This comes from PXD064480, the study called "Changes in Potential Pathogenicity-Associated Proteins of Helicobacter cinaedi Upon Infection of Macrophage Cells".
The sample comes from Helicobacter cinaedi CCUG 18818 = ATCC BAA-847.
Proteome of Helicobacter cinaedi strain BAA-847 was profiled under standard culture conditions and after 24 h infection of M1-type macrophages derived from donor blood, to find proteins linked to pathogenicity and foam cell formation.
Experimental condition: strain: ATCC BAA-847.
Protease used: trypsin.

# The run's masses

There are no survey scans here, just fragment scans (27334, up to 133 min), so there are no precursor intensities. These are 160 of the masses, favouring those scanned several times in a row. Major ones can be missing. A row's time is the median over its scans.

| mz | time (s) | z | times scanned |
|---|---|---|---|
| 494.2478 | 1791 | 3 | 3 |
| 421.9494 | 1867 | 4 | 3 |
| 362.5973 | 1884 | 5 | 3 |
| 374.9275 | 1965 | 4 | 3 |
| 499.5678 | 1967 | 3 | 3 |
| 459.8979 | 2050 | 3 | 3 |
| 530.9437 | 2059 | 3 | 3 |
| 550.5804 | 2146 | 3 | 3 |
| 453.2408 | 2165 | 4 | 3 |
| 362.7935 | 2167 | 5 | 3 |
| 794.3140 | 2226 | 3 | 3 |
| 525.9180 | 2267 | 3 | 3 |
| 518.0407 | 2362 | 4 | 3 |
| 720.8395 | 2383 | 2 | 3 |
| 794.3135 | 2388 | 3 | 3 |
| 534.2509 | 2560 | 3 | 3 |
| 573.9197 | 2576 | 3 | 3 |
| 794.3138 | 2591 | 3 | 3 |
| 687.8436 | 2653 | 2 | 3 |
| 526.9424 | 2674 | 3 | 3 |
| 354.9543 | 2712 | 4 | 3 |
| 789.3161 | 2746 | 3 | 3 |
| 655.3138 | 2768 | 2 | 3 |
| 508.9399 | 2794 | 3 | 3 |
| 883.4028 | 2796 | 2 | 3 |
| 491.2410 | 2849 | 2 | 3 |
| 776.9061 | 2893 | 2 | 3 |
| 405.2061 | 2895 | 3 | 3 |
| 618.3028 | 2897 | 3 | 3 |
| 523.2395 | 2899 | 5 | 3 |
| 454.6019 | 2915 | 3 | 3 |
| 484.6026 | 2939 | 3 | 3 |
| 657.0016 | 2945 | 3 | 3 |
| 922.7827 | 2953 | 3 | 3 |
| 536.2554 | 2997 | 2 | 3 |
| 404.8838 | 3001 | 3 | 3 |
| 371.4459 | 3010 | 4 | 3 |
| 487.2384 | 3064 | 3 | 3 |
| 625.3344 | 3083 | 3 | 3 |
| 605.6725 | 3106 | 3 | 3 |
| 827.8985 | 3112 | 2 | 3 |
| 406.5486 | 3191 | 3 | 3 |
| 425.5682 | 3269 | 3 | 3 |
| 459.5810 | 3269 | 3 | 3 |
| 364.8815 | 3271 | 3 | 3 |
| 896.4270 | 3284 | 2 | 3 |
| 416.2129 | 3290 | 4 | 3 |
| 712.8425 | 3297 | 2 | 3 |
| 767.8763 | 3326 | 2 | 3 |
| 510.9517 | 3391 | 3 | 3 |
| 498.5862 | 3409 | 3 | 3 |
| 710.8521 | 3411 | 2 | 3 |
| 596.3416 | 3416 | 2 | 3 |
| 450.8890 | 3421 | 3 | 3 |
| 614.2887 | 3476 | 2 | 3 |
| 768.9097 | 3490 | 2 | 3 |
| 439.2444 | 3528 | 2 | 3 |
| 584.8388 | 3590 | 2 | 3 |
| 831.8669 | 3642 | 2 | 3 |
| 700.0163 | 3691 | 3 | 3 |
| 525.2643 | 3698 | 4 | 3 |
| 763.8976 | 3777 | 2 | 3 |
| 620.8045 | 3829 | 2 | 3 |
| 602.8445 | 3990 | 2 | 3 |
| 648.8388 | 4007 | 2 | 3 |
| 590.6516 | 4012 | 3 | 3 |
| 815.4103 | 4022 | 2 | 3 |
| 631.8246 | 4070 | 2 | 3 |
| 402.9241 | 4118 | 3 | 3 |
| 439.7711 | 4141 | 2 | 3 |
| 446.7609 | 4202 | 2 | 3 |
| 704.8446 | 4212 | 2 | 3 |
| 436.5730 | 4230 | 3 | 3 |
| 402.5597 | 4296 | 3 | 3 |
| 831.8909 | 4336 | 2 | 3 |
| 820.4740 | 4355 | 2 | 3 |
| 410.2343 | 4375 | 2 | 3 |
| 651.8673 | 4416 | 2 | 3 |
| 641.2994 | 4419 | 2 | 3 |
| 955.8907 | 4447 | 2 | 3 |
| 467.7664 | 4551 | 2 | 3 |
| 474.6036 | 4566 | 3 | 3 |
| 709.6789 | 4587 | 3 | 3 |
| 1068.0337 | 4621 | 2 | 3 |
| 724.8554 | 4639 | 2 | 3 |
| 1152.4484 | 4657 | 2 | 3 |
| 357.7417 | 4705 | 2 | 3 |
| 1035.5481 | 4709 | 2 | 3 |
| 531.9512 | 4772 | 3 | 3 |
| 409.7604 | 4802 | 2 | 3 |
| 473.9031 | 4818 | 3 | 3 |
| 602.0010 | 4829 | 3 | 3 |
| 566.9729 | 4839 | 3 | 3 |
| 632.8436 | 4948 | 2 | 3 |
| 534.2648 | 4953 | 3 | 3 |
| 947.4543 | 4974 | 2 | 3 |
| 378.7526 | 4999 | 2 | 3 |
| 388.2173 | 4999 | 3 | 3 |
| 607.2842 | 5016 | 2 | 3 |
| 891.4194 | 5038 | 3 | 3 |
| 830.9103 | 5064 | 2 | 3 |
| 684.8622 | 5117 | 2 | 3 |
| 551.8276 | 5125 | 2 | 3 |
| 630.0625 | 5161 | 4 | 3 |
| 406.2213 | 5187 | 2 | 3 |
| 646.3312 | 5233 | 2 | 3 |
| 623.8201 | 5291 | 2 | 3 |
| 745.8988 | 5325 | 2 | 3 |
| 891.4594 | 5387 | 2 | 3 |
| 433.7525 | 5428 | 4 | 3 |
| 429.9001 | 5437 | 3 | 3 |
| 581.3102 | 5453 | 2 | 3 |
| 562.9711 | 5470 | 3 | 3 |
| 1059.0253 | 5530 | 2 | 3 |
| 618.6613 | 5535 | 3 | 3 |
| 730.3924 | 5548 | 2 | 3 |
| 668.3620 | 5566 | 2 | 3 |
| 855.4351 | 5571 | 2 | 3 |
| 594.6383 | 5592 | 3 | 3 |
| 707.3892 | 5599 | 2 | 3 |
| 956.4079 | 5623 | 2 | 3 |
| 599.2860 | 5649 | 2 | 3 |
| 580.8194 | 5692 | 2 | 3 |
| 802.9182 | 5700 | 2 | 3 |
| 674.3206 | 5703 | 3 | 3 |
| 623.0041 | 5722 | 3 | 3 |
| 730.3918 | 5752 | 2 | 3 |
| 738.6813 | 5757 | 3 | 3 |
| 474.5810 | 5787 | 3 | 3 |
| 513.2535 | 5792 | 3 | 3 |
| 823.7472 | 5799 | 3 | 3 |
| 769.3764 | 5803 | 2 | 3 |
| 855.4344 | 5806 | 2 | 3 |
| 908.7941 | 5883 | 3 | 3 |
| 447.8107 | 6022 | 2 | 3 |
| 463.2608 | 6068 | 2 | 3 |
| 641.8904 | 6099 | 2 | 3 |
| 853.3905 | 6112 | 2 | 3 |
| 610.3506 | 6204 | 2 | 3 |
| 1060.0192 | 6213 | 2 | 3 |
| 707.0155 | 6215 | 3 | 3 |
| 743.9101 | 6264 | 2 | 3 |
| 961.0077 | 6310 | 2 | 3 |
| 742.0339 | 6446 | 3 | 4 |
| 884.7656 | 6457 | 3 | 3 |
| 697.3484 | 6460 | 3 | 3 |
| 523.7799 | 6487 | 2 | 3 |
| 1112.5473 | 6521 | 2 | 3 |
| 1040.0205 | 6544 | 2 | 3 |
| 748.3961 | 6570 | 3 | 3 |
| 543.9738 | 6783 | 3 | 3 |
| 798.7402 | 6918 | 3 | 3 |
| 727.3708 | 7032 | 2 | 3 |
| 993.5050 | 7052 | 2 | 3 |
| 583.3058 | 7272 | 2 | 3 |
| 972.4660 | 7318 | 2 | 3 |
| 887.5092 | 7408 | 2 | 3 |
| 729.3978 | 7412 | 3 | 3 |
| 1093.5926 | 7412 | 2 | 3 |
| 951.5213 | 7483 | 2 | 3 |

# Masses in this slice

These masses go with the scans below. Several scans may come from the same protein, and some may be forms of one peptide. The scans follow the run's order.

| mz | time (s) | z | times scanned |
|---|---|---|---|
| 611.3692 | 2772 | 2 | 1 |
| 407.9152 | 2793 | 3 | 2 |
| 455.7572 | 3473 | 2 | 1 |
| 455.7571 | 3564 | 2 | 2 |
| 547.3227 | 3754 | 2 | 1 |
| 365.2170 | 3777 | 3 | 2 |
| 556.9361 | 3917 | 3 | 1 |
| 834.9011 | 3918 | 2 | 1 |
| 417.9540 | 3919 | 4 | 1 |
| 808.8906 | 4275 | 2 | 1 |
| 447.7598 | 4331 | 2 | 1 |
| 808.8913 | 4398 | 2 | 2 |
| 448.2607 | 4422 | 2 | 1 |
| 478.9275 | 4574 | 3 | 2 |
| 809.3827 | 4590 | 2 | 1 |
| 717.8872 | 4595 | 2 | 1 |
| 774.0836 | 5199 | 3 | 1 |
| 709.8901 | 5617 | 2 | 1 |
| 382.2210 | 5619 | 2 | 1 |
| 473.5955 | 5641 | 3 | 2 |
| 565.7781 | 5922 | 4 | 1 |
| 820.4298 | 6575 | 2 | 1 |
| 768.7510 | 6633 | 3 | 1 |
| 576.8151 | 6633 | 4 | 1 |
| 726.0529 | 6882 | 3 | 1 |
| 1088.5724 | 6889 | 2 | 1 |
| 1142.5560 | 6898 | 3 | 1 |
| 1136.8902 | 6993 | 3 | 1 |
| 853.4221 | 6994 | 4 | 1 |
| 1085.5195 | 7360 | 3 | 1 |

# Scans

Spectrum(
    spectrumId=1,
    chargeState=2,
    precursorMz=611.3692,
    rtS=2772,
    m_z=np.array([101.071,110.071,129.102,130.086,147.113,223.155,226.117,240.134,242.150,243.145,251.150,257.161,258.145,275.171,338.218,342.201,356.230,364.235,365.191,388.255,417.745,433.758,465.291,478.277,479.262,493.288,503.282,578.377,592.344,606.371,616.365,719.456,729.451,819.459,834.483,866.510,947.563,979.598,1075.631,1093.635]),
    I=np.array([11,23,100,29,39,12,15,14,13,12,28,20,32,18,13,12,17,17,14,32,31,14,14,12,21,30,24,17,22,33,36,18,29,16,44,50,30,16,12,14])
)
Top hit: KNIHIIDLQK
Confidence in the match: 99%
Source protein: Small ribosomal subunit protein uS2 (rpsB, A0AAI8QG63)
Ion assignments: Q immonium = 101.071, H immonium = 110.071, y1-18 = 129.102, y1-17 = 130.086, y1 = 147.113, int. IH-28 = 223.155, b2-17 = 226.117, int. LQ = 242.150, b2 = 243.145, int. IH = 251.150, y2-18 = 257.161, y2-17 = 258.145, y2 = 275.171, b3-18 = 338.218, int. IID = 342.201, b3 = 356.230, int. IHI = 364.235, int. NIH = 365.191, y3 = 388.255, b7^2 = 417.745, y7^2 = 433.758, a4 = 465.291, int. NIHI = 478.277, int. HIID = 479.262, b4 = 493.288, y4 = 503.282, a5 = 578.377, b5 = 606.371, y5 = 616.365, b6 = 719.456, y6 = 729.451, b7 = 834.483, y7 = 866.510, b8 = 947.563, y8 = 979.598, b9 = 1075.631, y9 = 1093.635

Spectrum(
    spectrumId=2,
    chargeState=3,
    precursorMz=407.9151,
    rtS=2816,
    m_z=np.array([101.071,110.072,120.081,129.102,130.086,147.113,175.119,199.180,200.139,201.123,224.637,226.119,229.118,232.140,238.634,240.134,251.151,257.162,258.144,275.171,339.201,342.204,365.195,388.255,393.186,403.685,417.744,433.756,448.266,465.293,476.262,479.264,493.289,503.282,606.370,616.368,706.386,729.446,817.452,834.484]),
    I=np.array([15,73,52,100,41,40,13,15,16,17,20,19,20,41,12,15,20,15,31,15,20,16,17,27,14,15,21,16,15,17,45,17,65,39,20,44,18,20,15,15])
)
The same neutral mass as scan 1, in a different charge state. The peaks in common include scan 1's b7^2, y1, y2, y3, y4, y5, y6 and y7^2.
Top hit: KNIHIIDLQK
Confidence in the match: 99%
Source protein: Small ribosomal subunit protein uS2 (rpsB, A0AAI8QG63)
Ion assignments: Q immonium = 101.071, H immonium = 110.072, y1-18 = 129.102, y1-17 = 130.086, y1 = 147.113, int. ID-28 = 201.123, b2-17 = 226.119, int. ID = 229.118, b4-17^2 = 238.634, int. IH = 251.151, y2-18 = 257.162, y2-17 = 258.144, y2 = 275.171, b3-17 = 339.201, int. IID = 342.204, int. NIH = 365.195, y3 = 388.255, b7^2 = 417.744, y7^2 = 433.756, a4 = 465.293, b4-17 = 476.262, int. HIID = 479.264, b4 = 493.289, y4 = 503.282, b5 = 606.370, y5 = 616.368, y6 = 729.446, b7-17 = 817.452, b7 = 834.484

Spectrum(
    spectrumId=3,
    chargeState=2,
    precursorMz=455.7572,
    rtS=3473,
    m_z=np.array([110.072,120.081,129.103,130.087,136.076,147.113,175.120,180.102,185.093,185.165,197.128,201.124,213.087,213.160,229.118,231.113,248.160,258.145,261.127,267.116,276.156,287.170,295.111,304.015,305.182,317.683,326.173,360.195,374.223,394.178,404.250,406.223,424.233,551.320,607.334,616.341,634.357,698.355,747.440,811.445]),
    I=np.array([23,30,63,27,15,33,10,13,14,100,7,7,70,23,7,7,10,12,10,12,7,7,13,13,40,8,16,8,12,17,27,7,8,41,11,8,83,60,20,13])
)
Top hit: VIM(+15.99)FVGTK
Confidence in the match: 99%
Source protein: Small ribosomal subunit protein uS2 (rpsB, A0AAI8QG63)
Ion assignments: F immonium = 120.081, y1-18 = 129.103, y1-17 = 130.087, y1 = 147.113, a2 = 185.165, b2 = 213.160, y2 = 248.160, int. VGT = 258.145, int. IM(+15.99) = 261.127, int. M(+15.99)F-28 = 267.116, y3-18 = 287.170, int. M(+15.99)F = 295.111, y3 = 305.182, b3 = 360.195, y7-64^2 = 374.223, int. M(+15.99)FV = 394.178, y4 = 404.250, y7^2 = 406.223, y5 = 551.320, y6-64 = 634.357, y6 = 698.355, y7-64 = 747.440, y7 = 811.445

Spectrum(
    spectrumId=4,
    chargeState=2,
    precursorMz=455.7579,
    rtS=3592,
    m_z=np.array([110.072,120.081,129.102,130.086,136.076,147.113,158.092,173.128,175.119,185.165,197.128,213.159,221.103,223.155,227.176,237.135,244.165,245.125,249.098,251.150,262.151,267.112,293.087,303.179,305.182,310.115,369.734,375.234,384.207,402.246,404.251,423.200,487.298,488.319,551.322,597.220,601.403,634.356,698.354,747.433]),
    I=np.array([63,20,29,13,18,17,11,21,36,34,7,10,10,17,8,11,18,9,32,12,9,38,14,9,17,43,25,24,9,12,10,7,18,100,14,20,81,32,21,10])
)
Same precursor as scan 3, but 2 min later. The peaks in common include scan 3's b2, y1, y3, y4, y5 and y6.
Top hit: VIM(+15.99)FVGTK
Confidence in the match: 99%
Source protein: Small ribosomal subunit protein uS2 (rpsB, A0AAI8QG63)
Ion assignments: F immonium = 120.081, y1-18 = 129.102, y1-17 = 130.086, y1 = 147.113, a2 = 185.165, b2 = 213.159, y3 = 305.182, y4 = 404.251, y5 = 551.322, y6-64 = 634.356, y6 = 698.354

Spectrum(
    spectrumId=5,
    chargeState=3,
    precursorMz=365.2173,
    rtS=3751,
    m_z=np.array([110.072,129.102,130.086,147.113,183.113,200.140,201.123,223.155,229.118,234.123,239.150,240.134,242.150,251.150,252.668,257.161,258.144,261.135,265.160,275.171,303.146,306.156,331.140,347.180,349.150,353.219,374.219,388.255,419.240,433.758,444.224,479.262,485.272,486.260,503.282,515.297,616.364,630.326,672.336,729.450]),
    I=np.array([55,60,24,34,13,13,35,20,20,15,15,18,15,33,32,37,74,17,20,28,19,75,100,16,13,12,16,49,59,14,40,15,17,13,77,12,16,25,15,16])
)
Relative to scan 2, the neutral mass is about 128.09 Da lighter. Recurring here: scan 2's y1, y2, y3, y4, y5, y6 and y7^2.
Top hit: NIHIIDLQK
Confidence in the match: 99%
Source protein: Small ribosomal subunit protein uS2 (rpsB, A0AAI8QG63)
Ion assignments: H immonium = 110.072, y1-18 = 129.102, y1-17 = 130.086, y1 = 147.113, a2 = 200.140, y2-18 = 257.161, y2-17 = 258.144, y2 = 275.171, b3-18 = 347.180, y3 = 388.255, y7^2 = 433.758, int. HIID = 479.262, y4-18 = 485.272, y4-17 = 486.260, y4 = 503.282, y5 = 616.364, y6 = 729.450

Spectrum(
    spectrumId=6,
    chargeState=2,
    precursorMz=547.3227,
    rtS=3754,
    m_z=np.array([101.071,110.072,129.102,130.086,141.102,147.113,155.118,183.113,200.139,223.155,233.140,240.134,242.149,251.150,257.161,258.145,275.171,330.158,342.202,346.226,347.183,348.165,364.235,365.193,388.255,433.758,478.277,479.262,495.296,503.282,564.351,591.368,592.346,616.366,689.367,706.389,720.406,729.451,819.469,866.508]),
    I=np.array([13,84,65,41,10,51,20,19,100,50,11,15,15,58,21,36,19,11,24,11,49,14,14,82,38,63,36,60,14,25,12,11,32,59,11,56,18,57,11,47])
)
The same neutral mass as scan 5, in a different charge state and at about the same time. Recurring here: that scan's y1, y2, y3, y4, y5, y6 and y7^2.
Top hit: NIHIIDLQK
Confidence in the match: 99%
Source protein: Small ribosomal subunit protein uS2 (rpsB, A0AAI8QG63)
Ion assignments: Q immonium = 101.071, H immonium = 110.072, y1-18 = 129.102, y1-17 = 130.086, y1 = 147.113, a2 = 200.139, int. IH-28 = 223.155, int. LQ = 242.149, int. IH = 251.150, y2-18 = 257.161, y2-17 = 258.145, y2 = 275.171, int. IID = 342.202, b3-18 = 347.183, b3-17 = 348.165, int. IHI = 364.235, b3 = 365.193, y3 = 388.255, y7^2 = 433.758, b4 = 478.277, int. HIID = 479.262, y4 = 503.282, y5 = 616.366, b6-17 = 689.367, b6 = 706.389, y6 = 729.451, b7 = 819.469, y7 = 866.508

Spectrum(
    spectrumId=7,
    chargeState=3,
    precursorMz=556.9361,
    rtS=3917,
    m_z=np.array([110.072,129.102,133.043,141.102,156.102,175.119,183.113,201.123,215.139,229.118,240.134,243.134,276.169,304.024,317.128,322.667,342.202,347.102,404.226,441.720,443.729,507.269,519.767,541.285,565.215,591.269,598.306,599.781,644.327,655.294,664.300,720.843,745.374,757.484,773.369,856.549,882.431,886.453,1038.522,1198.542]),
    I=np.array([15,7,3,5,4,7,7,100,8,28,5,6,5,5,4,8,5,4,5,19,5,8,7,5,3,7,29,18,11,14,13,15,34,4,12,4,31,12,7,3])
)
Top hit: DLLEC(+57.02)GVHFGHQTR
Confidence in the match: 99%
Source protein: Small ribosomal subunit protein uS2 (rpsB, A0AAI8QG63)
Ion assignments: H immonium = 110.072, C(cam) immonium = 133.043, y1 = 175.119, a2 = 201.123, int. LE-28 = 215.139, b2 = 229.118, int. LE = 243.134, y2 = 276.169, int. C(+57.02)GV = 317.128, b3 = 342.202, int. EC(+57.02)G = 347.102, y3 = 404.226, y7^2 = 441.720, y9^2 = 519.767, y4 = 541.285, y10-17^2 = 591.269, y5 = 598.306, y10^2 = 599.781, y11-18^2 = 655.294, y11^2 = 664.300, y12^2 = 720.843, y6 = 745.374, y7 = 882.431, y9 = 1038.522

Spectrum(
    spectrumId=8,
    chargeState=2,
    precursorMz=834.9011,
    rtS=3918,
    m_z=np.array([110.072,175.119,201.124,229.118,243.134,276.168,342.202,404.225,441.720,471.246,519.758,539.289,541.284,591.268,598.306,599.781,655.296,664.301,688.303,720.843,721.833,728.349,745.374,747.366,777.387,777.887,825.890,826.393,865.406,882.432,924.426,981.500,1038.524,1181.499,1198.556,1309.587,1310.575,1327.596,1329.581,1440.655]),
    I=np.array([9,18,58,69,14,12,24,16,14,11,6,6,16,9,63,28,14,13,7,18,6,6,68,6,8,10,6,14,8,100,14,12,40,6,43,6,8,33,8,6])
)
Same neutral mass as scan 7, in a different charge state and at about the same time. The peaks in common include scan 7's y5, y6, y7, y7^2, y9, y10^2, y11^2 and y12^2.
Top hit: DLLEC(+57.02)GVHFGHQTR
Confidence in the match: 99%
Source protein: Small ribosomal subunit protein uS2 (rpsB, A0AAI8QG63)
Ion assignments: H immonium = 110.072, y1 = 175.119, a2 = 201.124, b2 = 229.118, int. LE = 243.134, y2 = 276.168, b3 = 342.202, y3 = 404.225, y7^2 = 441.720, b4 = 471.246, y4 = 541.284, y10-17^2 = 591.268, y5 = 598.306, y10^2 = 599.781, y11-18^2 = 655.296, y11^2 = 664.301, b6 = 688.303, y12^2 = 720.843, y6-17 = 728.349, y6 = 745.374, y13^2 = 777.387, y13^2 13C = 777.887, p-18^2 = 825.890, p-17^2 = 826.393, y7-17 = 865.406, y7 = 882.432, b8 = 924.426, y8 = 981.500, y9 = 1038.524, y10 = 1198.556, y11-18 = 1309.587, y11-17 = 1310.575, y11 = 1327.596

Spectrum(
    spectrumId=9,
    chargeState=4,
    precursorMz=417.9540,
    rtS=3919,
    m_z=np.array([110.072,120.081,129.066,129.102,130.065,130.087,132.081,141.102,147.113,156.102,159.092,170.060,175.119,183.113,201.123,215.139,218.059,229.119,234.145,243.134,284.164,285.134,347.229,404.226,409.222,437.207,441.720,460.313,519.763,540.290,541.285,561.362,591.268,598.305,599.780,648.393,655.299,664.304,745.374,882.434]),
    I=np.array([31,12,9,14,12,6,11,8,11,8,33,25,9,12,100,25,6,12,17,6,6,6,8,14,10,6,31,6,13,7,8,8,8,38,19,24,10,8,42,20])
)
The same neutral mass as scan 7, in a different charge state and at about the same time. Shared peaks include that scan's y4, y5, y6, y7, y7^2, y9^2, y10^2 and y11^2.
Top hit: DLLEC(+57.02)GVHFGHQTR
Confidence in the match: 99%
Source protein: Small ribosomal subunit protein uS2 (rpsB, A0AAI8QG63)
Ion assignments: H immonium = 110.072, F immonium = 120.081, y1 = 175.119, a2 = 201.123, int. LE-28 = 215.139, int. C(+57.02)G = 218.059, b2 = 229.119, int. LE = 243.134, int. HF = 285.134, y3 = 404.226, y7^2 = 441.720, y9^2 = 519.763, y4 = 541.285, y10-17^2 = 591.268, y5 = 598.305, y10^2 = 599.780, y11-18^2 = 655.299, y11^2 = 664.304, y6 = 745.374, y7 = 882.434

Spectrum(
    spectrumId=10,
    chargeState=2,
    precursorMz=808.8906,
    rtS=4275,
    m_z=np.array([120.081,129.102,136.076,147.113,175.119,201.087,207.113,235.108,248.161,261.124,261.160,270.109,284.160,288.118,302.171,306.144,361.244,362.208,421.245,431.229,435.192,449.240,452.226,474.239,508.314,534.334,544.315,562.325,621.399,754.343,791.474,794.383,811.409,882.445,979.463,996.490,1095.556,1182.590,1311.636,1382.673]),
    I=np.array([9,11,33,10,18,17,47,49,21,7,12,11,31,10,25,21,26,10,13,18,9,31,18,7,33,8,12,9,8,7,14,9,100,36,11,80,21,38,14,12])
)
Top hit: AYAESVNAPYVNYR
Confidence in the match: 99%
Source protein: Small ribosomal subunit protein uS2 (rpsB, A0AAI8QG63)
Ion assignments: Y immonium = 136.076, y1 = 175.119, int. AE = 201.087, a2 = 207.113, b2 = 235.108, int. PY = 261.124, int. AES-18 = 270.109, int. AES = 288.118, b3 = 306.144, int. APYV = 431.229, b4 = 435.192, y3 = 452.226, y6-17 = 794.383, y6 = 811.409, y7 = 882.445, y8-17 = 979.463, y8 = 996.490, y9 = 1095.556, y10 = 1182.590, y11 = 1311.636, y12 = 1382.673

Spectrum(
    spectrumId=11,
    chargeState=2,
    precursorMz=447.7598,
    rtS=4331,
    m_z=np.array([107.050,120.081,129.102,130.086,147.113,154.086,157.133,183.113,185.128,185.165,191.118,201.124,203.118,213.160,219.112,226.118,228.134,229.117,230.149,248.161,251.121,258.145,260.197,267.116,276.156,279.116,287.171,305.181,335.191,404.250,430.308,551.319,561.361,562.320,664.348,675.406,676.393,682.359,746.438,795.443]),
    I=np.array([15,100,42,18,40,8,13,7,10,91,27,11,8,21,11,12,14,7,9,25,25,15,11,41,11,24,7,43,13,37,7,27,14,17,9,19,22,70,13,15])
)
Compared with scan 3, the neutral mass is about 15.99 Da lighter. Shared peaks include that scan's b2, y1, y2, y3, y4 and y5. Shifted by that mass: scan 3's y6 to 682.359, y7 to 795.443.
Top hit: VIMFVGTK
Confidence in the match: 99%
Source protein: Small ribosomal subunit protein uS2 (rpsB, A0AAI8QG63)
Ion assignments: F immonium = 120.081, y1-18 = 129.102, y1-17 = 130.086, y1 = 147.113, a2 = 185.165, b2 = 213.160, y2-18 = 230.149, y2 = 248.161, int. MF-28 = 251.121, int. VGT = 258.145, int. MF = 279.116, y3-18 = 287.171, y3 = 305.181, y4 = 404.250, y5 = 551.319, y6-18 = 664.348, y6 = 682.359, y7 = 795.443

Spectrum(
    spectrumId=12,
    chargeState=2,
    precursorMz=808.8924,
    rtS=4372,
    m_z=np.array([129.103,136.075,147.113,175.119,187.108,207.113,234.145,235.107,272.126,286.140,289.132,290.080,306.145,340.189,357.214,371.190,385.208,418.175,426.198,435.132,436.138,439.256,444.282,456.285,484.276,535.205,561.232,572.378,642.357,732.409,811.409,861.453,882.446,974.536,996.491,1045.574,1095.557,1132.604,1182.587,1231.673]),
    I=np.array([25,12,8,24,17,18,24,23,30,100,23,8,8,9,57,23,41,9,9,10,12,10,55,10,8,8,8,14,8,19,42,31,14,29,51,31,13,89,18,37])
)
The same precursor as scan 10, but 2 min later. Recurring here: scan 10's b2, b3, y1, y6, y7, y8, y9 and y10.
Top hit: AYAESVNAPYVNYR
Confidence in the match: 99%
Source protein: Small ribosomal subunit protein uS2 (rpsB, A0AAI8QG63)
Ion assignments: Y immonium = 136.075, y1 = 175.119, a2 = 207.113, b2 = 235.107, b3 = 306.145, y6 = 811.409, y7 = 882.446, y8 = 996.491, y9 = 1095.557, y10 = 1182.587
Another precursor seems to contribute: IGDVVSAIEC(+57.02)KPISK (2+, m/z 808.44): y1 = 147.113, y2 = 234.145, b3 = 286.140, b4 = 385.208, y4 = 444.282, b5 = 484.276, y5 = 572.378, y6 = 732.409, y7 = 861.453, y8 = 974.536, y9 = 1045.574, y10 = 1132.604, y11 = 1231.673

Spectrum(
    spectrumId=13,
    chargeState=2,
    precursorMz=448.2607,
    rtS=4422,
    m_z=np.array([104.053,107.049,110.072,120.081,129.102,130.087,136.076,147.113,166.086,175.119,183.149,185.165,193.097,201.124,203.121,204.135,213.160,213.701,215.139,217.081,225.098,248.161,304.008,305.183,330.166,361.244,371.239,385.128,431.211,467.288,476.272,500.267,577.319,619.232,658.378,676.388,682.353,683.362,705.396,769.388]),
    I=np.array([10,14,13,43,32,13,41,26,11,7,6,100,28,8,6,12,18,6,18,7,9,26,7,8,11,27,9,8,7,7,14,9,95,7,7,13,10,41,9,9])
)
Top hit: VIMFVGTK at M+1
Confidence in the match: 98%
Source protein: Small ribosomal subunit protein uS2 (rpsB, A0AAI8QG63)
Ion assignments: M immonium = 104.053, F immonium = 120.081, y1-18 = 129.102, y1-17 = 130.087, y1 = 147.113, a2 = 185.165, b2 = 213.160, y2 = 248.161, y3 = 305.183, y6 = 682.353, y6 13C = 683.362

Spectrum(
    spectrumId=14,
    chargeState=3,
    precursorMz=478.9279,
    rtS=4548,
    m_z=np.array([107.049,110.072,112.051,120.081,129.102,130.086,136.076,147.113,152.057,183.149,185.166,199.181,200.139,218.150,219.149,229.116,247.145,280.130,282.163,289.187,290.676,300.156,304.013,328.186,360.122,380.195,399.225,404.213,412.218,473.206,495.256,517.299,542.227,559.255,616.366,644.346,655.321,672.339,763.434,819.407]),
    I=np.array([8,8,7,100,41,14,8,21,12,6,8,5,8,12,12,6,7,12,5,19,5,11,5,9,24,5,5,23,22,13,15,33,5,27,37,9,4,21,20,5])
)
Top hit: KAPDM(+15.99)IFVIDAAK
Confidence in the match: 99%
Source protein: Small ribosomal subunit protein uS2 (rpsB, A0AAI8QG63)
Ion assignments: F immonium = 120.081, y1-18 = 129.102, y1-17 = 130.086, y1 = 147.113, b2 = 200.139, y2 = 218.150, int. FV-28 = 219.149, int. ID = 229.116, int. FV = 247.145, b5^2 = 280.130, y3 = 289.187, int. IDA = 300.156, int. VID = 328.186, int. PDM(+15.99) = 360.122, int. VIDA = 399.225, y4 = 404.213, b4 = 412.218, int. PDM(+15.99)I = 473.206, b5-64 = 495.256, y5 = 517.299, b5-17 = 542.227, b5 = 559.255, y6 = 616.366, a6 = 644.346, b6 = 672.339, y7 = 763.434, b7 = 819.407

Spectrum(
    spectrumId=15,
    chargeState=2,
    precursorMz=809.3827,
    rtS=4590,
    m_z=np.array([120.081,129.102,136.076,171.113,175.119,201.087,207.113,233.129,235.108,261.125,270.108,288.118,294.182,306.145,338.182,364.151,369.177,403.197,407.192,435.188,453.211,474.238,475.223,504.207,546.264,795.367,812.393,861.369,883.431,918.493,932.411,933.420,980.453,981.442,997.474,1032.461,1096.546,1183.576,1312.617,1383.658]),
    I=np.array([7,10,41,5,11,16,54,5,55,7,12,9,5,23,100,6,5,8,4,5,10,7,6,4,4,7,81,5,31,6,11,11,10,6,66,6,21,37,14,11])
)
Relative to scan 12, this peptide measures about 0.98 Da heavier. Recurring here: that scan's b2, b3 and y1. Moved by the same mass: scan 12's y6 to 812.393, y7 to 883.431, y8 to 997.474, y9 to 1096.546, y10 to 1183.576.
Top hit: AYAESVNAPYVN(+0.98)YR
Confidence in the match: 99%
Source protein: Small ribosomal subunit protein uS2 (rpsB, A0AAI8QG63)
Ion assignments: Y immonium = 136.076, y1 = 175.119, int. AE = 201.087, a2 = 207.113, int. PY-28 = 233.129, b2 = 235.108, int. PY = 261.125, int. AES-18 = 270.108, int. AES = 288.118, b3 = 306.145, y2 = 338.182, int. YAE = 364.151, a4 = 407.192, b4 = 435.188, y3 = 453.211, b5-18 = 504.207, y6-17 = 795.367, y6 = 812.393, y7 = 883.431, y8-17 = 980.453, y8 = 997.474, y9 = 1096.546, y10 = 1183.576, y11 = 1312.617, y12 = 1383.658

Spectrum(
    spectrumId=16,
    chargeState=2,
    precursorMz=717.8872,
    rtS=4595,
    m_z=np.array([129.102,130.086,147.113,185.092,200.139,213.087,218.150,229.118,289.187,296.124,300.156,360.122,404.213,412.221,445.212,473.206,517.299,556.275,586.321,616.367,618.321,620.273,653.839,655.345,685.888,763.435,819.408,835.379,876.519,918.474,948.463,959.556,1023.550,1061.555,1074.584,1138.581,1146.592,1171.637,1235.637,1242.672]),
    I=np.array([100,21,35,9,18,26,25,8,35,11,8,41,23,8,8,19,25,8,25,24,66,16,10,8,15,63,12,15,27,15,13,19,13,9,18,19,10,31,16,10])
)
Same neutral mass as scan 14, in a different charge state. Recurring here: that scan's b7, y1, y2, y3, y4, y5, y6 and y7.
Top hit: KAPDM(+15.99)IFVIDAAK
Confidence in the match: 99%
Source protein: Small ribosomal subunit protein uS2 (rpsB, A0AAI8QG63)
Ion assignments: y1-18 = 129.102, y1-17 = 130.086, y1 = 147.113, int. PD-28 = 185.092, b2 = 200.139, int. PD = 213.087, y2 = 218.150, int. ID = 229.118, y3 = 289.187, int. IDA = 300.156, int. PDM(+15.99) = 360.122, y4 = 404.213, b4 = 412.221, int. PDM(+15.99)I = 473.206, y5 = 517.299, y11-64^2 = 586.321, y6 = 616.367, y11^2 = 618.321, int. PDM(+15.99)IF = 620.273, y12^2 = 653.839, p-64^2 = 685.888, y7 = 763.435, b7 = 819.408, y8 = 876.519, b8 = 918.474, y9-64 = 959.556, y9 = 1023.550, y10-64 = 1074.584, y10 = 1138.581, b10 = 1146.592, y11-64 = 1171.637, y11 = 1235.637, y12-64 = 1242.672

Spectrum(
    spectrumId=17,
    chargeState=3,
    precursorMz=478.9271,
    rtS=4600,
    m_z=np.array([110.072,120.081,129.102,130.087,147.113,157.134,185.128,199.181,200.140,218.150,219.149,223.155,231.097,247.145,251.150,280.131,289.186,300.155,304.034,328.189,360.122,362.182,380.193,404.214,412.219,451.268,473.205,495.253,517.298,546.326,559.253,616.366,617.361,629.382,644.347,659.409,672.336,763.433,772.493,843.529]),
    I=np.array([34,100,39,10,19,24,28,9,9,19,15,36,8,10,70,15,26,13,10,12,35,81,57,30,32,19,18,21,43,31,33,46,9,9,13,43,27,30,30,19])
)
Same neutral mass as scan 16, at another charge and at about the same time. Shared peaks include that scan's b4, y1, y2, y3, y4, y5, y6 and y7.
Top hit: KAPDM(+15.99)IFVIDAAK
Confidence in the match: 99%
Source protein: Small ribosomal subunit protein uS2 (rpsB, A0AAI8QG63)
Ion assignments: F immonium = 120.081, y1-18 = 129.102, y1-17 = 130.087, y1 = 147.113, b2 = 200.140, y2 = 218.150, b5^2 = 280.131, y3 = 289.186, int. IDA = 300.155, int. VID = 328.189, int. PDM(+15.99) = 360.122, y4 = 404.214, b4 = 412.219, int. PDM(+15.99)I = 473.205, b5-64 = 495.253, y5 = 517.298, b5 = 559.253, y6 = 616.366, a6 = 644.347, b6 = 672.336, y7 = 763.433

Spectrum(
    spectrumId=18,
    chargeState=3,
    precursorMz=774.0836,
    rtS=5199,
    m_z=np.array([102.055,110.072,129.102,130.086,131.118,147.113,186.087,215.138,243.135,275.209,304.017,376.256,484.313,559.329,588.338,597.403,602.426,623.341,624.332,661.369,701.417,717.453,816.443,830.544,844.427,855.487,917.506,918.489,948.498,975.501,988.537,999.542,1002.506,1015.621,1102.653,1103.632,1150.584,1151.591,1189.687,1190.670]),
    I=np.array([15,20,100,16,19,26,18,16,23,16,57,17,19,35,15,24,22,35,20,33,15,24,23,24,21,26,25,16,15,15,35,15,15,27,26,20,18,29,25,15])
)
Top hit: KLEIIEEM(+15.99)ESSGQIDLLTKK
Confidence in the match: 99%
Source protein: Small ribosomal subunit protein uS2 (rpsB, A0AAI8QG63)
Ion assignments: E immonium = 102.055, y1-18 = 129.102, y1-17 = 130.086, y1 = 147.113, y2 = 275.209, y3 = 376.256, b4 = 484.313, b5 = 597.403, y5 = 602.426, y6 = 717.453, y7 = 830.544, b7 = 855.487, y17^2 = 975.501, b8 = 1002.506, y9 = 1015.621, y10 = 1102.653, y11 = 1189.687

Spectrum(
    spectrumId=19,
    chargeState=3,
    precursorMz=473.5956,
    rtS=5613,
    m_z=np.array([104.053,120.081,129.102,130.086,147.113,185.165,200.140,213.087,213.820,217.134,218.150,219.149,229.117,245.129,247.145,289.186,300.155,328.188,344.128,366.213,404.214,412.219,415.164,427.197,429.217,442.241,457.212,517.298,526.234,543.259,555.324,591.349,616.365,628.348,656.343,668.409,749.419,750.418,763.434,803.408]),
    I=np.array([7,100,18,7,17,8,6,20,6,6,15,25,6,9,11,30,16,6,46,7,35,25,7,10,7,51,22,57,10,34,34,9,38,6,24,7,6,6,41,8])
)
Relative to scan 17, the neutral mass is about 15.99 Da lighter. Recurring here: scan 17's b4, y1, y2, y3, y4, y5, y6 and y7. Moved by the same mass: that scan's b5 to 543.259, b6 to 656.343.
Top hit: KAPDMIFVIDAAK
Confidence in the match: 99%
Source protein: Small ribosomal subunit protein uS2 (rpsB, A0AAI8QG63)
Ion assignments: M immonium = 104.053, F immonium = 120.081, y1-18 = 129.102, y1-17 = 130.086, y1 = 147.113, b2 = 200.140, int. PD = 213.087, y2 = 218.150, int. FV-28 = 219.149, int. ID = 229.117, int. MI = 245.129, int. FV = 247.145, y3 = 289.186, int. IDA = 300.155, int. VID = 328.188, int. PDM = 344.128, y4 = 404.214, b4 = 412.219, int. APDM = 415.164, int. PDMI = 457.212, y5 = 517.298, b5-17 = 526.234, b5 = 543.259, y6 = 616.365, a6 = 628.348, b6 = 656.343, y7 = 763.434, b7 = 803.408

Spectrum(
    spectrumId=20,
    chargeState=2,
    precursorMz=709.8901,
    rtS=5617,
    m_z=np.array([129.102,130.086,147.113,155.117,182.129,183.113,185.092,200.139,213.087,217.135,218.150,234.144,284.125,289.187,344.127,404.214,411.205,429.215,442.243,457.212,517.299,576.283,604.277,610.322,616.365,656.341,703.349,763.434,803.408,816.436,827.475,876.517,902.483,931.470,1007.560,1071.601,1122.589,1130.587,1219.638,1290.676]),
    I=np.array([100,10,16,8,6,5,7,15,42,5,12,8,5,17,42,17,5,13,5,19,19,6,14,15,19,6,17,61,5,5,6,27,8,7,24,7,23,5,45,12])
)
Same neutral mass as scan 19, at another charge and at about the same time. Shared peaks include scan 19's b7, y1, y2, y3, y4, y5, y6 and y7.
Top hit: KAPDMIFVIDAAK
Confidence in the match: 99%
Source protein: Small ribosomal subunit protein uS2 (rpsB, A0AAI8QG63)
Ion assignments: y1-18 = 129.102, y1-17 = 130.086, y1 = 147.113, b2-18 = 182.129, b2-17 = 183.113, int. PD-28 = 185.092, b2 = 200.139, int. PD = 213.087, y2 = 218.150, int. APD = 284.125, y3 = 289.187, int. PDM = 344.127, y4 = 404.214, int. PDMI = 457.212, y5 = 517.299, int. PDMIF = 604.277, y11^2 = 610.322, y6 = 616.365, b6 = 656.341, int. PDMIFV = 703.349, y7 = 763.434, b7 = 803.408, y8 = 876.517, b8 = 902.483, y9 = 1007.560, y10 = 1122.589, b10 = 1130.587, y11 = 1219.638, y12 = 1290.676

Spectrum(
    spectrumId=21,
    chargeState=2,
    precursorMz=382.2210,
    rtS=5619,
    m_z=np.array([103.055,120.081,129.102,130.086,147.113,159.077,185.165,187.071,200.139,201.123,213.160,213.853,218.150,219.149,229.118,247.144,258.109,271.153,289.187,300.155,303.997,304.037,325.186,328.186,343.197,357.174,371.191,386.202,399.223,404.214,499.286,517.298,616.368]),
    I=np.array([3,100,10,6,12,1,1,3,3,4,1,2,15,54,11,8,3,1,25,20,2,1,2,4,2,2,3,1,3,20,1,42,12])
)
Against scan 19, the neutral mass is about 655.34 Da lighter. Shared peaks include that scan's y1, y2, y3, y4, y5 and y6.
Top hit: FVIDAAK
Confidence in the match: 99%
Source protein: Small ribosomal subunit protein uS2 (rpsB, A0AAI8QG63)
Ion assignments: F immonium = 120.081, y1-18 = 129.102, y1-17 = 130.086, y1 = 147.113, int. DA-28 = 159.077, int. VI-28 = 185.165, int. DA = 187.071, y2-18 = 200.139, y2-17 = 201.123, int. VI = 213.160, y2 = 218.150, a2 = 219.149, int. ID = 229.118, b2 = 247.144, int. DAA = 258.109, y3 = 289.187, int. IDA = 300.155, int. VID = 328.186, int. IDAA = 371.191, y4-18 = 386.202, int. VIDA = 399.223, y4 = 404.214, y5-18 = 499.286, y5 = 517.298, y6 = 616.368

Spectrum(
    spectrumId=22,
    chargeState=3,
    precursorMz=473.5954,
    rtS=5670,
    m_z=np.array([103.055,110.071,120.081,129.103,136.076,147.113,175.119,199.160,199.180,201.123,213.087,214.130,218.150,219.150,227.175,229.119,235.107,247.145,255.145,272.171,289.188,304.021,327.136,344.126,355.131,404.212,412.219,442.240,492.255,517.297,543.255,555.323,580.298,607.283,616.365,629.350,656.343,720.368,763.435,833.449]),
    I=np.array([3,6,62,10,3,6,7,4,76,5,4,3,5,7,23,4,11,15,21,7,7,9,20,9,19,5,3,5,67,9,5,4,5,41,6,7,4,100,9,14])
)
The same precursor as scan 19. Shared peaks include scan 19's b6, y1, y2, y3, y4, y5, y6 and y7.
Top hit: KAPDMIFVIDAAK
Confidence in the match: 99%
Source protein: Small ribosomal subunit protein uS2 (rpsB, A0AAI8QG63)
Ion assignments: F immonium = 120.081, y1-18 = 129.103, y1 = 147.113, y2-17 = 201.123, y2 = 218.150, y3 = 289.188, int. PDM = 344.126, y4 = 404.212, b4 = 412.219, y5 = 517.297, b5 = 543.255, y6 = 616.365, b6 = 656.343, y7 = 763.435

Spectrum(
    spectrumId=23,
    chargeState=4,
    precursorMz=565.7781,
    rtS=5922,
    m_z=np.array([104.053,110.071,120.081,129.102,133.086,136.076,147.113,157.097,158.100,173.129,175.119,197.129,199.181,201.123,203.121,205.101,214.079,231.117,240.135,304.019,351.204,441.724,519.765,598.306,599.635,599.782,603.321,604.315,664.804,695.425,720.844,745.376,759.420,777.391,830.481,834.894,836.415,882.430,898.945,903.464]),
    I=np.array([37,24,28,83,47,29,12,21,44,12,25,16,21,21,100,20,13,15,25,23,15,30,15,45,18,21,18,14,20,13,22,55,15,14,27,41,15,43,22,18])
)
Top hit: MVTMKDLLEC(+57.02)GVHFGHQTR at M+1
Confidence in the match: 99%
Source protein: Small ribosomal subunit protein uS2 (rpsB, A0AAI8QG63)
Ion assignments: M immonium = 104.053, H immonium = 110.071, F immonium = 120.081, int. GV-28 = 129.102, int. GV = 157.097, int. VT-28 = 173.129, y1 = 175.119, int. VT = 201.123, a2 = 203.121, b2 = 231.117, y7^2 = 441.724, y9^2 = 519.765, y5 = 598.306, y15^3 = 599.635, y10^2 = 599.782, y12^2 = 720.844, y6 = 745.376, y13^2 = 777.391, y14^2 = 834.894, y7 = 882.430, y15^2 = 898.945

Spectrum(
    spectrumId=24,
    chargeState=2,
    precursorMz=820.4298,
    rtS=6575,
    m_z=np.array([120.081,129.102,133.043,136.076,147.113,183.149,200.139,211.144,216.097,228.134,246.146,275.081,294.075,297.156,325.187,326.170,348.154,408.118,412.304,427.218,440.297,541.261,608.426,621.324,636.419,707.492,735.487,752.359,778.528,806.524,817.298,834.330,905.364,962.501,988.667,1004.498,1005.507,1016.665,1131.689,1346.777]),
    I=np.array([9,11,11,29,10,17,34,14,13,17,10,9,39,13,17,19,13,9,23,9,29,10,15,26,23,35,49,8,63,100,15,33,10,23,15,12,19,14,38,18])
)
Top hit: RLGIPVVAPLDTNC(+57.02)D
Confidence in the match: 99%
Source protein: Small ribosomal subunit protein uS2 (rpsB, A0AAI8QG63)
Ion assignments: C(cam) immonium = 133.043, int. IP-28 = 183.149, int. IP = 211.144, int. TN = 216.097, int. NC(+57.02) = 275.081, y2 = 294.075, int. PLD = 326.170, y3 = 408.118, a4 = 412.304, int. PLDT = 427.218, b4 = 440.297, int. PLDTN = 541.261, a6 = 608.426, b6 = 636.419, a7 = 707.492, b7 = 735.487, a8 = 778.528, b8 = 806.524, y7-17 = 817.298, y7 = 834.330, y8 = 905.364, a10 = 988.667, b10 = 1016.665, b11 = 1131.689, b13 = 1346.777

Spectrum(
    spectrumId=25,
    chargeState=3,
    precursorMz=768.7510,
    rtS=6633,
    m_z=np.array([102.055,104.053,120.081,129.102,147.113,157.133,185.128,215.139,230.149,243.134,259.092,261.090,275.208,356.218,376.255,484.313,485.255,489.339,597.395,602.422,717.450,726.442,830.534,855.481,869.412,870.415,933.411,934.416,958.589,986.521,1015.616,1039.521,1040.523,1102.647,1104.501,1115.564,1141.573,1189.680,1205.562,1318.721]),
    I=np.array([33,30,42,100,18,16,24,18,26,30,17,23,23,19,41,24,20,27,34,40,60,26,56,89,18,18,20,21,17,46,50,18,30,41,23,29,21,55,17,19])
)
Compared with scan 18, this peptide measures about 16.00 Da lighter. Recurring here: scan 18's y2, y3, y5, y6, y7, y9, y10 and y11. Shifted by that mass: that scan's b8 to 986.521.
Top hit: KLEIIEEMESSGQIDLLTKK
Confidence in the match: 99%
Source protein: Small ribosomal subunit protein uS2 (rpsB, A0AAI8QG63)
Ion assignments: E immonium = 102.055, M immonium = 104.053, y1-18 = 129.102, y1 = 147.113, int. LT = 215.139, int. TK = 230.149, int. LE = 243.134, int. EE = 259.092, int. EM = 261.090, y2 = 275.208, int. LEI = 356.218, y3 = 376.255, b4 = 484.313, b8-17^2 = 485.255, y4 = 489.339, b5 = 597.395, y5 = 602.422, y6 = 717.450, b6 = 726.442, y7 = 830.534, b7 = 855.481, y8 = 958.589, b8 = 986.521, y9 = 1015.616, y10 = 1102.647, b9 = 1115.564, y11 = 1189.680, y12 = 1318.721

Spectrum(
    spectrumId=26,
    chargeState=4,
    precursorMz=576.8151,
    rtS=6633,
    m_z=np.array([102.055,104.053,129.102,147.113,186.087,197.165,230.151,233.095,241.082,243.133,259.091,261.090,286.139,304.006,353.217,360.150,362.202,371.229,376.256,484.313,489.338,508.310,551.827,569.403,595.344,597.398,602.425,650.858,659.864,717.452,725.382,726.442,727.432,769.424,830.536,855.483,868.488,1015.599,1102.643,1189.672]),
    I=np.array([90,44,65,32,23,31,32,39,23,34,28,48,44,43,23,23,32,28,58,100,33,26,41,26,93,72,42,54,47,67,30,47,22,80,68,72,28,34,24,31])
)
The same neutral mass as scan 25, at another charge and at about the same time. Shared peaks include scan 25's y1, y3, y4, y5, y6, y7, y10 and y11.
Top hit: KLEIIEEMESSGQIDLLTKK
Confidence in the match: 99%
Source protein: Small ribosomal subunit protein uS2 (rpsB, A0AAI8QG63)
Ion assignments: E immonium = 102.055, M immonium = 104.053, y1-18 = 129.102, y1 = 147.113, int. GQ = 186.087, int. TK = 230.151, int. EM-28 = 233.095, int. EE-18 = 241.082, int. LE = 243.133, int. EE = 259.091, int. EM = 261.090, b3-18 = 353.217, int. SSGQ = 360.150, b3 = 371.229, y3 = 376.256, b4 = 484.313, y4 = 489.338, y9^2 = 508.310, y10^2 = 551.827, a5 = 569.403, y11^2 = 595.344, b5 = 597.398, y5 = 602.425, y12-18^2 = 650.858, y12^2 = 659.864, y6 = 717.452, y13^2 = 725.382, b6 = 726.442, y7 = 830.536, b7 = 855.483, y10 = 1102.643, y11 = 1189.672

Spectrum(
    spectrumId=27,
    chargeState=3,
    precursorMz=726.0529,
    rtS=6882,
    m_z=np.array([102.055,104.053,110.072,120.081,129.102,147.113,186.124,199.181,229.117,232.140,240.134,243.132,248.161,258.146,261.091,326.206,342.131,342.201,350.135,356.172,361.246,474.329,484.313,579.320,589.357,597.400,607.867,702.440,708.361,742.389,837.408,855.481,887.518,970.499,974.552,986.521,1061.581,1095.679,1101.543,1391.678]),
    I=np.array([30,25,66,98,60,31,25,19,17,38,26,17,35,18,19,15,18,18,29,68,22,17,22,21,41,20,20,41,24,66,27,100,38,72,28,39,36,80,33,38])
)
Against scan 25, this peptide measures about 128.09 Da lighter. Shared peaks include that scan's b4, b5, b7, b8 and y1. Moved by the same mass: that scan's y3 to 248.161 (y2 here), y4 to 361.246 (y3 here), y5 to 474.329 (y4 here), y6 to 589.357 (y5 here), y7 to 702.440 (y6 here).
Top hit: KLEIIEEMESSGQIDLLTK
Confidence in the match: 99%
Source protein: Small ribosomal subunit protein uS2 (rpsB, A0AAI8QG63)
Ion assignments: E immonium = 102.055, M immonium = 104.053, y1-18 = 129.102, y1 = 147.113, y2 = 248.161, int. IDL = 342.201, y3 = 361.246, y4 = 474.329, b4 = 484.313, y5 = 589.357, b5 = 597.400, y6 = 702.440, b7 = 855.481, y8 = 887.518, y9 = 974.552, b8 = 986.521, y10 = 1061.581

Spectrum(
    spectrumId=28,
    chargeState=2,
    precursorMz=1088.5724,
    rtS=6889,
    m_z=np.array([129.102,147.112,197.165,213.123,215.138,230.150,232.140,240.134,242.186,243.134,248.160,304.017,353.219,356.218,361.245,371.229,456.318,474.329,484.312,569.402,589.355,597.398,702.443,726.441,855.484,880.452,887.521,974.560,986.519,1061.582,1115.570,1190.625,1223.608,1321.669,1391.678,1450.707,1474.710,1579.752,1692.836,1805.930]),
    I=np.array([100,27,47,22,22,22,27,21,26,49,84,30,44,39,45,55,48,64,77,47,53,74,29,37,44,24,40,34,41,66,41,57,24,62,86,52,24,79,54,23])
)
The same neutral mass as scan 27, at another charge and at about the same time. Recurring here: scan 27's y2, y3, y4, y5, y6, y8, y9 and y10.
Top hit: KLEIIEEMESSGQIDLLTK
Confidence in the match: 99%
Source protein: Small ribosomal subunit protein uS2 (rpsB, A0AAI8QG63)
Ion assignments: y1-18 = 129.102, y1 = 147.112, int. LT = 215.138, y2-18 = 230.150, b2 = 242.186, int. LE = 243.134, y2 = 248.160, b3-18 = 353.219, int. LEI = 356.218, y3 = 361.245, b3 = 371.229, y4-18 = 456.318, y4 = 474.329, b4 = 484.312, a5 = 569.402, y5 = 589.355, b5 = 597.398, y6 = 702.443, b6 = 726.441, b7 = 855.484, y8 = 887.521, y9 = 974.560, b8 = 986.519, y10 = 1061.582, b9 = 1115.570, y11 = 1190.625, y12 = 1321.669, y13 = 1450.707, b13 = 1474.710, y14 = 1579.752, y15 = 1692.836, y16 = 1805.930

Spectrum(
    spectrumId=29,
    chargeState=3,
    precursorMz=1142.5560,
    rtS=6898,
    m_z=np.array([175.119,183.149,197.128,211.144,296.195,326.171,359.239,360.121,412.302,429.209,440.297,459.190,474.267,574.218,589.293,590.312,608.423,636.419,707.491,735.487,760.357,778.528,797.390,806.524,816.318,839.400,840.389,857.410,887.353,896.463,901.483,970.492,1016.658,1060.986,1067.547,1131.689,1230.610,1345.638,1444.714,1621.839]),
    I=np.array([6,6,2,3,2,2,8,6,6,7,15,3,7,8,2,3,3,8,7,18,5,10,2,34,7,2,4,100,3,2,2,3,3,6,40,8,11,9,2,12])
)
Top hit: RLGIPVVAPLDTNC(+57.02)DPDM(+15.99)VDYPIPGNDDAIR at M+1
Confidence in the match: 99%
Source protein: Small ribosomal subunit protein uS2 (rpsB, A0AAI8QG63)
Ion assignments: y1 = 175.119, int. IP-28 = 183.149, int. PV = 197.128, int. IP = 211.144, int. PVV = 296.195, int. PLD = 326.171, y3 = 359.239, int. PDM(+15.99) = 360.121, a4 = 412.302, y8^2 = 429.209, b4 = 440.297, int. PDM(+15.99)V = 459.190, y4 = 474.267, int. PDM(+15.99)VD = 574.218, y5 = 589.293, a6 = 608.423, b6 = 636.419, a7 = 707.491, b7 = 735.487, y7 = 760.357, a8 = 778.528, b8 = 806.524, y8-18 = 839.400, y8-17 = 840.389, y8 = 857.410, y9 = 970.492, b10 = 1016.658, y10 = 1067.547, b11 = 1131.689, y11 = 1230.610, y12 = 1345.638, y13 = 1444.714, b15 = 1621.839

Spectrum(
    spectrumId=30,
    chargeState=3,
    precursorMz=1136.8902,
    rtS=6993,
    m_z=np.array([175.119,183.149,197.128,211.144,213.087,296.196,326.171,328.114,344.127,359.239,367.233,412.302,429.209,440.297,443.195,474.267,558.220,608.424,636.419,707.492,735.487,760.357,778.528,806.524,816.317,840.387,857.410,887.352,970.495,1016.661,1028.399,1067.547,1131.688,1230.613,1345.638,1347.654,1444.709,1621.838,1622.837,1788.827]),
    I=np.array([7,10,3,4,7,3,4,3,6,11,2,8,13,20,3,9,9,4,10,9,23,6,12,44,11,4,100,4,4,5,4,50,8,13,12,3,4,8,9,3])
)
Against scan 24, this peptide measures about 1768.80 Da heavier. Recurring here: that scan's b4, b6, b7, b8, b10 and b11.
Top hit: RLGIPVVAPLDTNC(+57.02)DPDMVDYPIPGNDDAIR
Confidence in the match: 99%
Source protein: Small ribosomal subunit protein uS2 (rpsB, A0AAI8QG63)
Ion assignments: y1 = 175.119, int. IP-28 = 183.149, int. PV = 197.128, int. IP = 211.144, int. DP = 213.087, int. PVV = 296.196, int. PLD = 326.171, int. DPD = 328.114, int. PDM = 344.127, y3 = 359.239, int. GIPV = 367.233, a4 = 412.302, y8^2 = 429.209, b4 = 440.297, int. PDMV = 443.195, y4 = 474.267, int. PDMVD = 558.220, a6 = 608.424, b6 = 636.419, a7 = 707.492, b7 = 735.487, y7 = 760.357, a8 = 778.528, b8 = 806.524, y8-17 = 840.387, y8 = 857.410, y9 = 970.495, b10 = 1016.661, y10 = 1067.547, b11 = 1131.688, y11 = 1230.613, y12 = 1345.638, y13 = 1444.709, b15 = 1621.838, b15 13C = 1622.837

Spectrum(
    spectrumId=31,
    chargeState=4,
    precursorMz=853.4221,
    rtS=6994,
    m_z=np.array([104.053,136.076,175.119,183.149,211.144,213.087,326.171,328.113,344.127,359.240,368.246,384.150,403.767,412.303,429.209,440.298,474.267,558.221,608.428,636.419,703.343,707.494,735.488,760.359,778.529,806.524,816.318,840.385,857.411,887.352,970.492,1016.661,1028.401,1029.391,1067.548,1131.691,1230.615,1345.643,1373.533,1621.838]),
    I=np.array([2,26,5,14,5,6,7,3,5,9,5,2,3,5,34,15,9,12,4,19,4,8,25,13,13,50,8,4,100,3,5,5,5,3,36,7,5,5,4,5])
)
Top hit: RLGIPVVAPLDTNC(+57.02)DPDMVDYPIPGNDDAIR at M+2
Confidence in the match: 99%
Source protein: Small ribosomal subunit protein uS2 (rpsB, A0AAI8QG63)
Ion assignments: M immonium = 104.053, Y immonium = 136.076, y1 = 175.119, int. IP-28 = 183.149, int. IP = 211.144, int. DP = 213.087, int. PLD = 326.171, int. DPD = 328.113, int. PDM = 344.127, y3 = 359.240, b7^2 = 368.246, int. PGND = 384.150, b8^2 = 403.767, a4 = 412.303, y8^2 = 429.209, b4 = 440.298, y4 = 474.267, int. PDMVD = 558.221, a6 = 608.428, b6 = 636.419, y6 = 703.343, a7 = 707.494, b7 = 735.488, y7 = 760.359, a8 = 778.529, b8 = 806.524, y8-17 = 840.385, y8 = 857.411, y9 = 970.492, b10 = 1016.661, y10 = 1067.548, b11 = 1131.691, y11 = 1230.615, y12 = 1345.643, b15 = 1621.838

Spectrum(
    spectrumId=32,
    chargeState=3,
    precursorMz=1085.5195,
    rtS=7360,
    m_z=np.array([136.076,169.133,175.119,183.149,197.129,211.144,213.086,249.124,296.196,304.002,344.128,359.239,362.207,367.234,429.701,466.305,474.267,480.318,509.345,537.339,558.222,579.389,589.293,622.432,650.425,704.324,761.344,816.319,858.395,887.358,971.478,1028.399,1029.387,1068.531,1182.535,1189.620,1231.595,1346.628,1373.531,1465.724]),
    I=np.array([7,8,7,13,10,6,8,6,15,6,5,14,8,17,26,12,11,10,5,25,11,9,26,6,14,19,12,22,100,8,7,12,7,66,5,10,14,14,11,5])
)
Top hit: LGIPVVAPLDTNC(+57.02)DPDMVDYPIPGN(+0.98)DDAIR at M+1
Confidence in the match: 90%
Source protein: Small ribosomal subunit protein uS2 (rpsB, A0AAI8QG63)
Ion assignments: Y immonium = 136.076, int. PV-28 = 169.133, y1 = 175.119, int. IP-28 = 183.149, int. PV = 197.129, int. IP = 211.144, int. DP = 213.086, int. PVV = 296.196, int. PDM = 344.128, y3 = 359.239, int. GIPV = 367.234, y8^2 = 429.701, y4 = 474.267, b5 = 480.318, int. PDMVD = 558.222, b6 = 579.389, y5 = 589.293, a7 = 622.432, b7 = 650.425, y6 = 704.324, y7 = 761.344, y8 = 858.395, y9 = 971.478, y10 = 1068.531, y11 = 1231.595, y12 = 1346.628, b14 = 1465.724

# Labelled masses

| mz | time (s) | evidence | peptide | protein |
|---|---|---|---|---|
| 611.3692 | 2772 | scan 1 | KNIHIIDLQK | rpsB |
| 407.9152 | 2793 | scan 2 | KNIHIIDLQK | rpsB |
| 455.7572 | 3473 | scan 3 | VIM(+15.99)FVGTK | rpsB |
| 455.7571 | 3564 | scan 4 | VIM(+15.99)FVGTK | rpsB |
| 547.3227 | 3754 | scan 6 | NIHIIDLQK | rpsB |
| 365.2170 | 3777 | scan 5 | NIHIIDLQK | rpsB |
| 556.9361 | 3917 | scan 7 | DLLEC(+57.02)GVHFGHQTR | rpsB |
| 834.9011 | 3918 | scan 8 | DLLEC(+57.02)GVHFGHQTR | rpsB |
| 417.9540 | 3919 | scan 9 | DLLEC(+57.02)GVHFGHQTR | rpsB |
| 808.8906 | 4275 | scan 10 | AYAESVNAPYVNYR | rpsB |
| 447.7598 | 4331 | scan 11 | VIMFVGTK | rpsB |
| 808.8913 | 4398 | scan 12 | AYAESVNAPYVNYR | rpsB |
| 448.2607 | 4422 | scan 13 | VIMFVGTK at M+1 | rpsB |
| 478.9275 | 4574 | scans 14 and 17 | KAPDM(+15.99)IFVIDAAK | rpsB |
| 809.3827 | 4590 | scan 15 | AYAESVNAPYVN(+0.98)YR | rpsB |
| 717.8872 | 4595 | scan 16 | KAPDM(+15.99)IFVIDAAK | rpsB |
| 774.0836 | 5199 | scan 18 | KLEIIEEM(+15.99)ESSGQIDLLTKK | rpsB |
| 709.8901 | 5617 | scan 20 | KAPDMIFVIDAAK | rpsB |
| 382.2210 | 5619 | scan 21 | FVIDAAK | rpsB |
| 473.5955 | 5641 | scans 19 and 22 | KAPDMIFVIDAAK | rpsB |
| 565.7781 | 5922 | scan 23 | MVTMKDLLEC(+57.02)GVHFGHQTR at M+1 | rpsB |
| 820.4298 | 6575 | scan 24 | RLGIPVVAPLDTNC(+57.02)D | rpsB |
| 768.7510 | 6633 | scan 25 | KLEIIEEMESSGQIDLLTKK | rpsB |
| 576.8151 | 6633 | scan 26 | KLEIIEEMESSGQIDLLTKK | rpsB |
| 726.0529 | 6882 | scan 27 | KLEIIEEMESSGQIDLLTK | rpsB |
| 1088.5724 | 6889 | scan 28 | KLEIIEEMESSGQIDLLTK | rpsB |
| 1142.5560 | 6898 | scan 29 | RLGIPVVAPLDTNC(+57.02)DPDM(+15.99)VDYPIPGNDDAIR at M+1 | rpsB |
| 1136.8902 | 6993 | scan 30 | RLGIPVVAPLDTNC(+57.02)DPDMVDYPIPGNDDAIR | rpsB |
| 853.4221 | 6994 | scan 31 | RLGIPVVAPLDTNC(+57.02)DPDMVDYPIPGNDDAIR at M+2 | rpsB |
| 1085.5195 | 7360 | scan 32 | LGIPVVAPLDTNC(+57.02)DPDMVDYPIPGN(+0.98)DDAIR at M+1 | rpsB |

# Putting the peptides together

- Scans 1, 2, 3, 4, 5, 6, 7, 8, 9, 10, 11, 12, 13, 14, 15, 16, 17, 18, 19, 20, 21, 22, 23, 24, 25, 26, 27, 28, 29, 30, 31 and 32: 13 peptides of Small ribosomal subunit protein uS2 (rpsB, A0AAI8QG63). These scans cover residues 1-19, 34-43, 64-71, 80-93, 111-130, 154-166 and 176-206 of its 262 residues.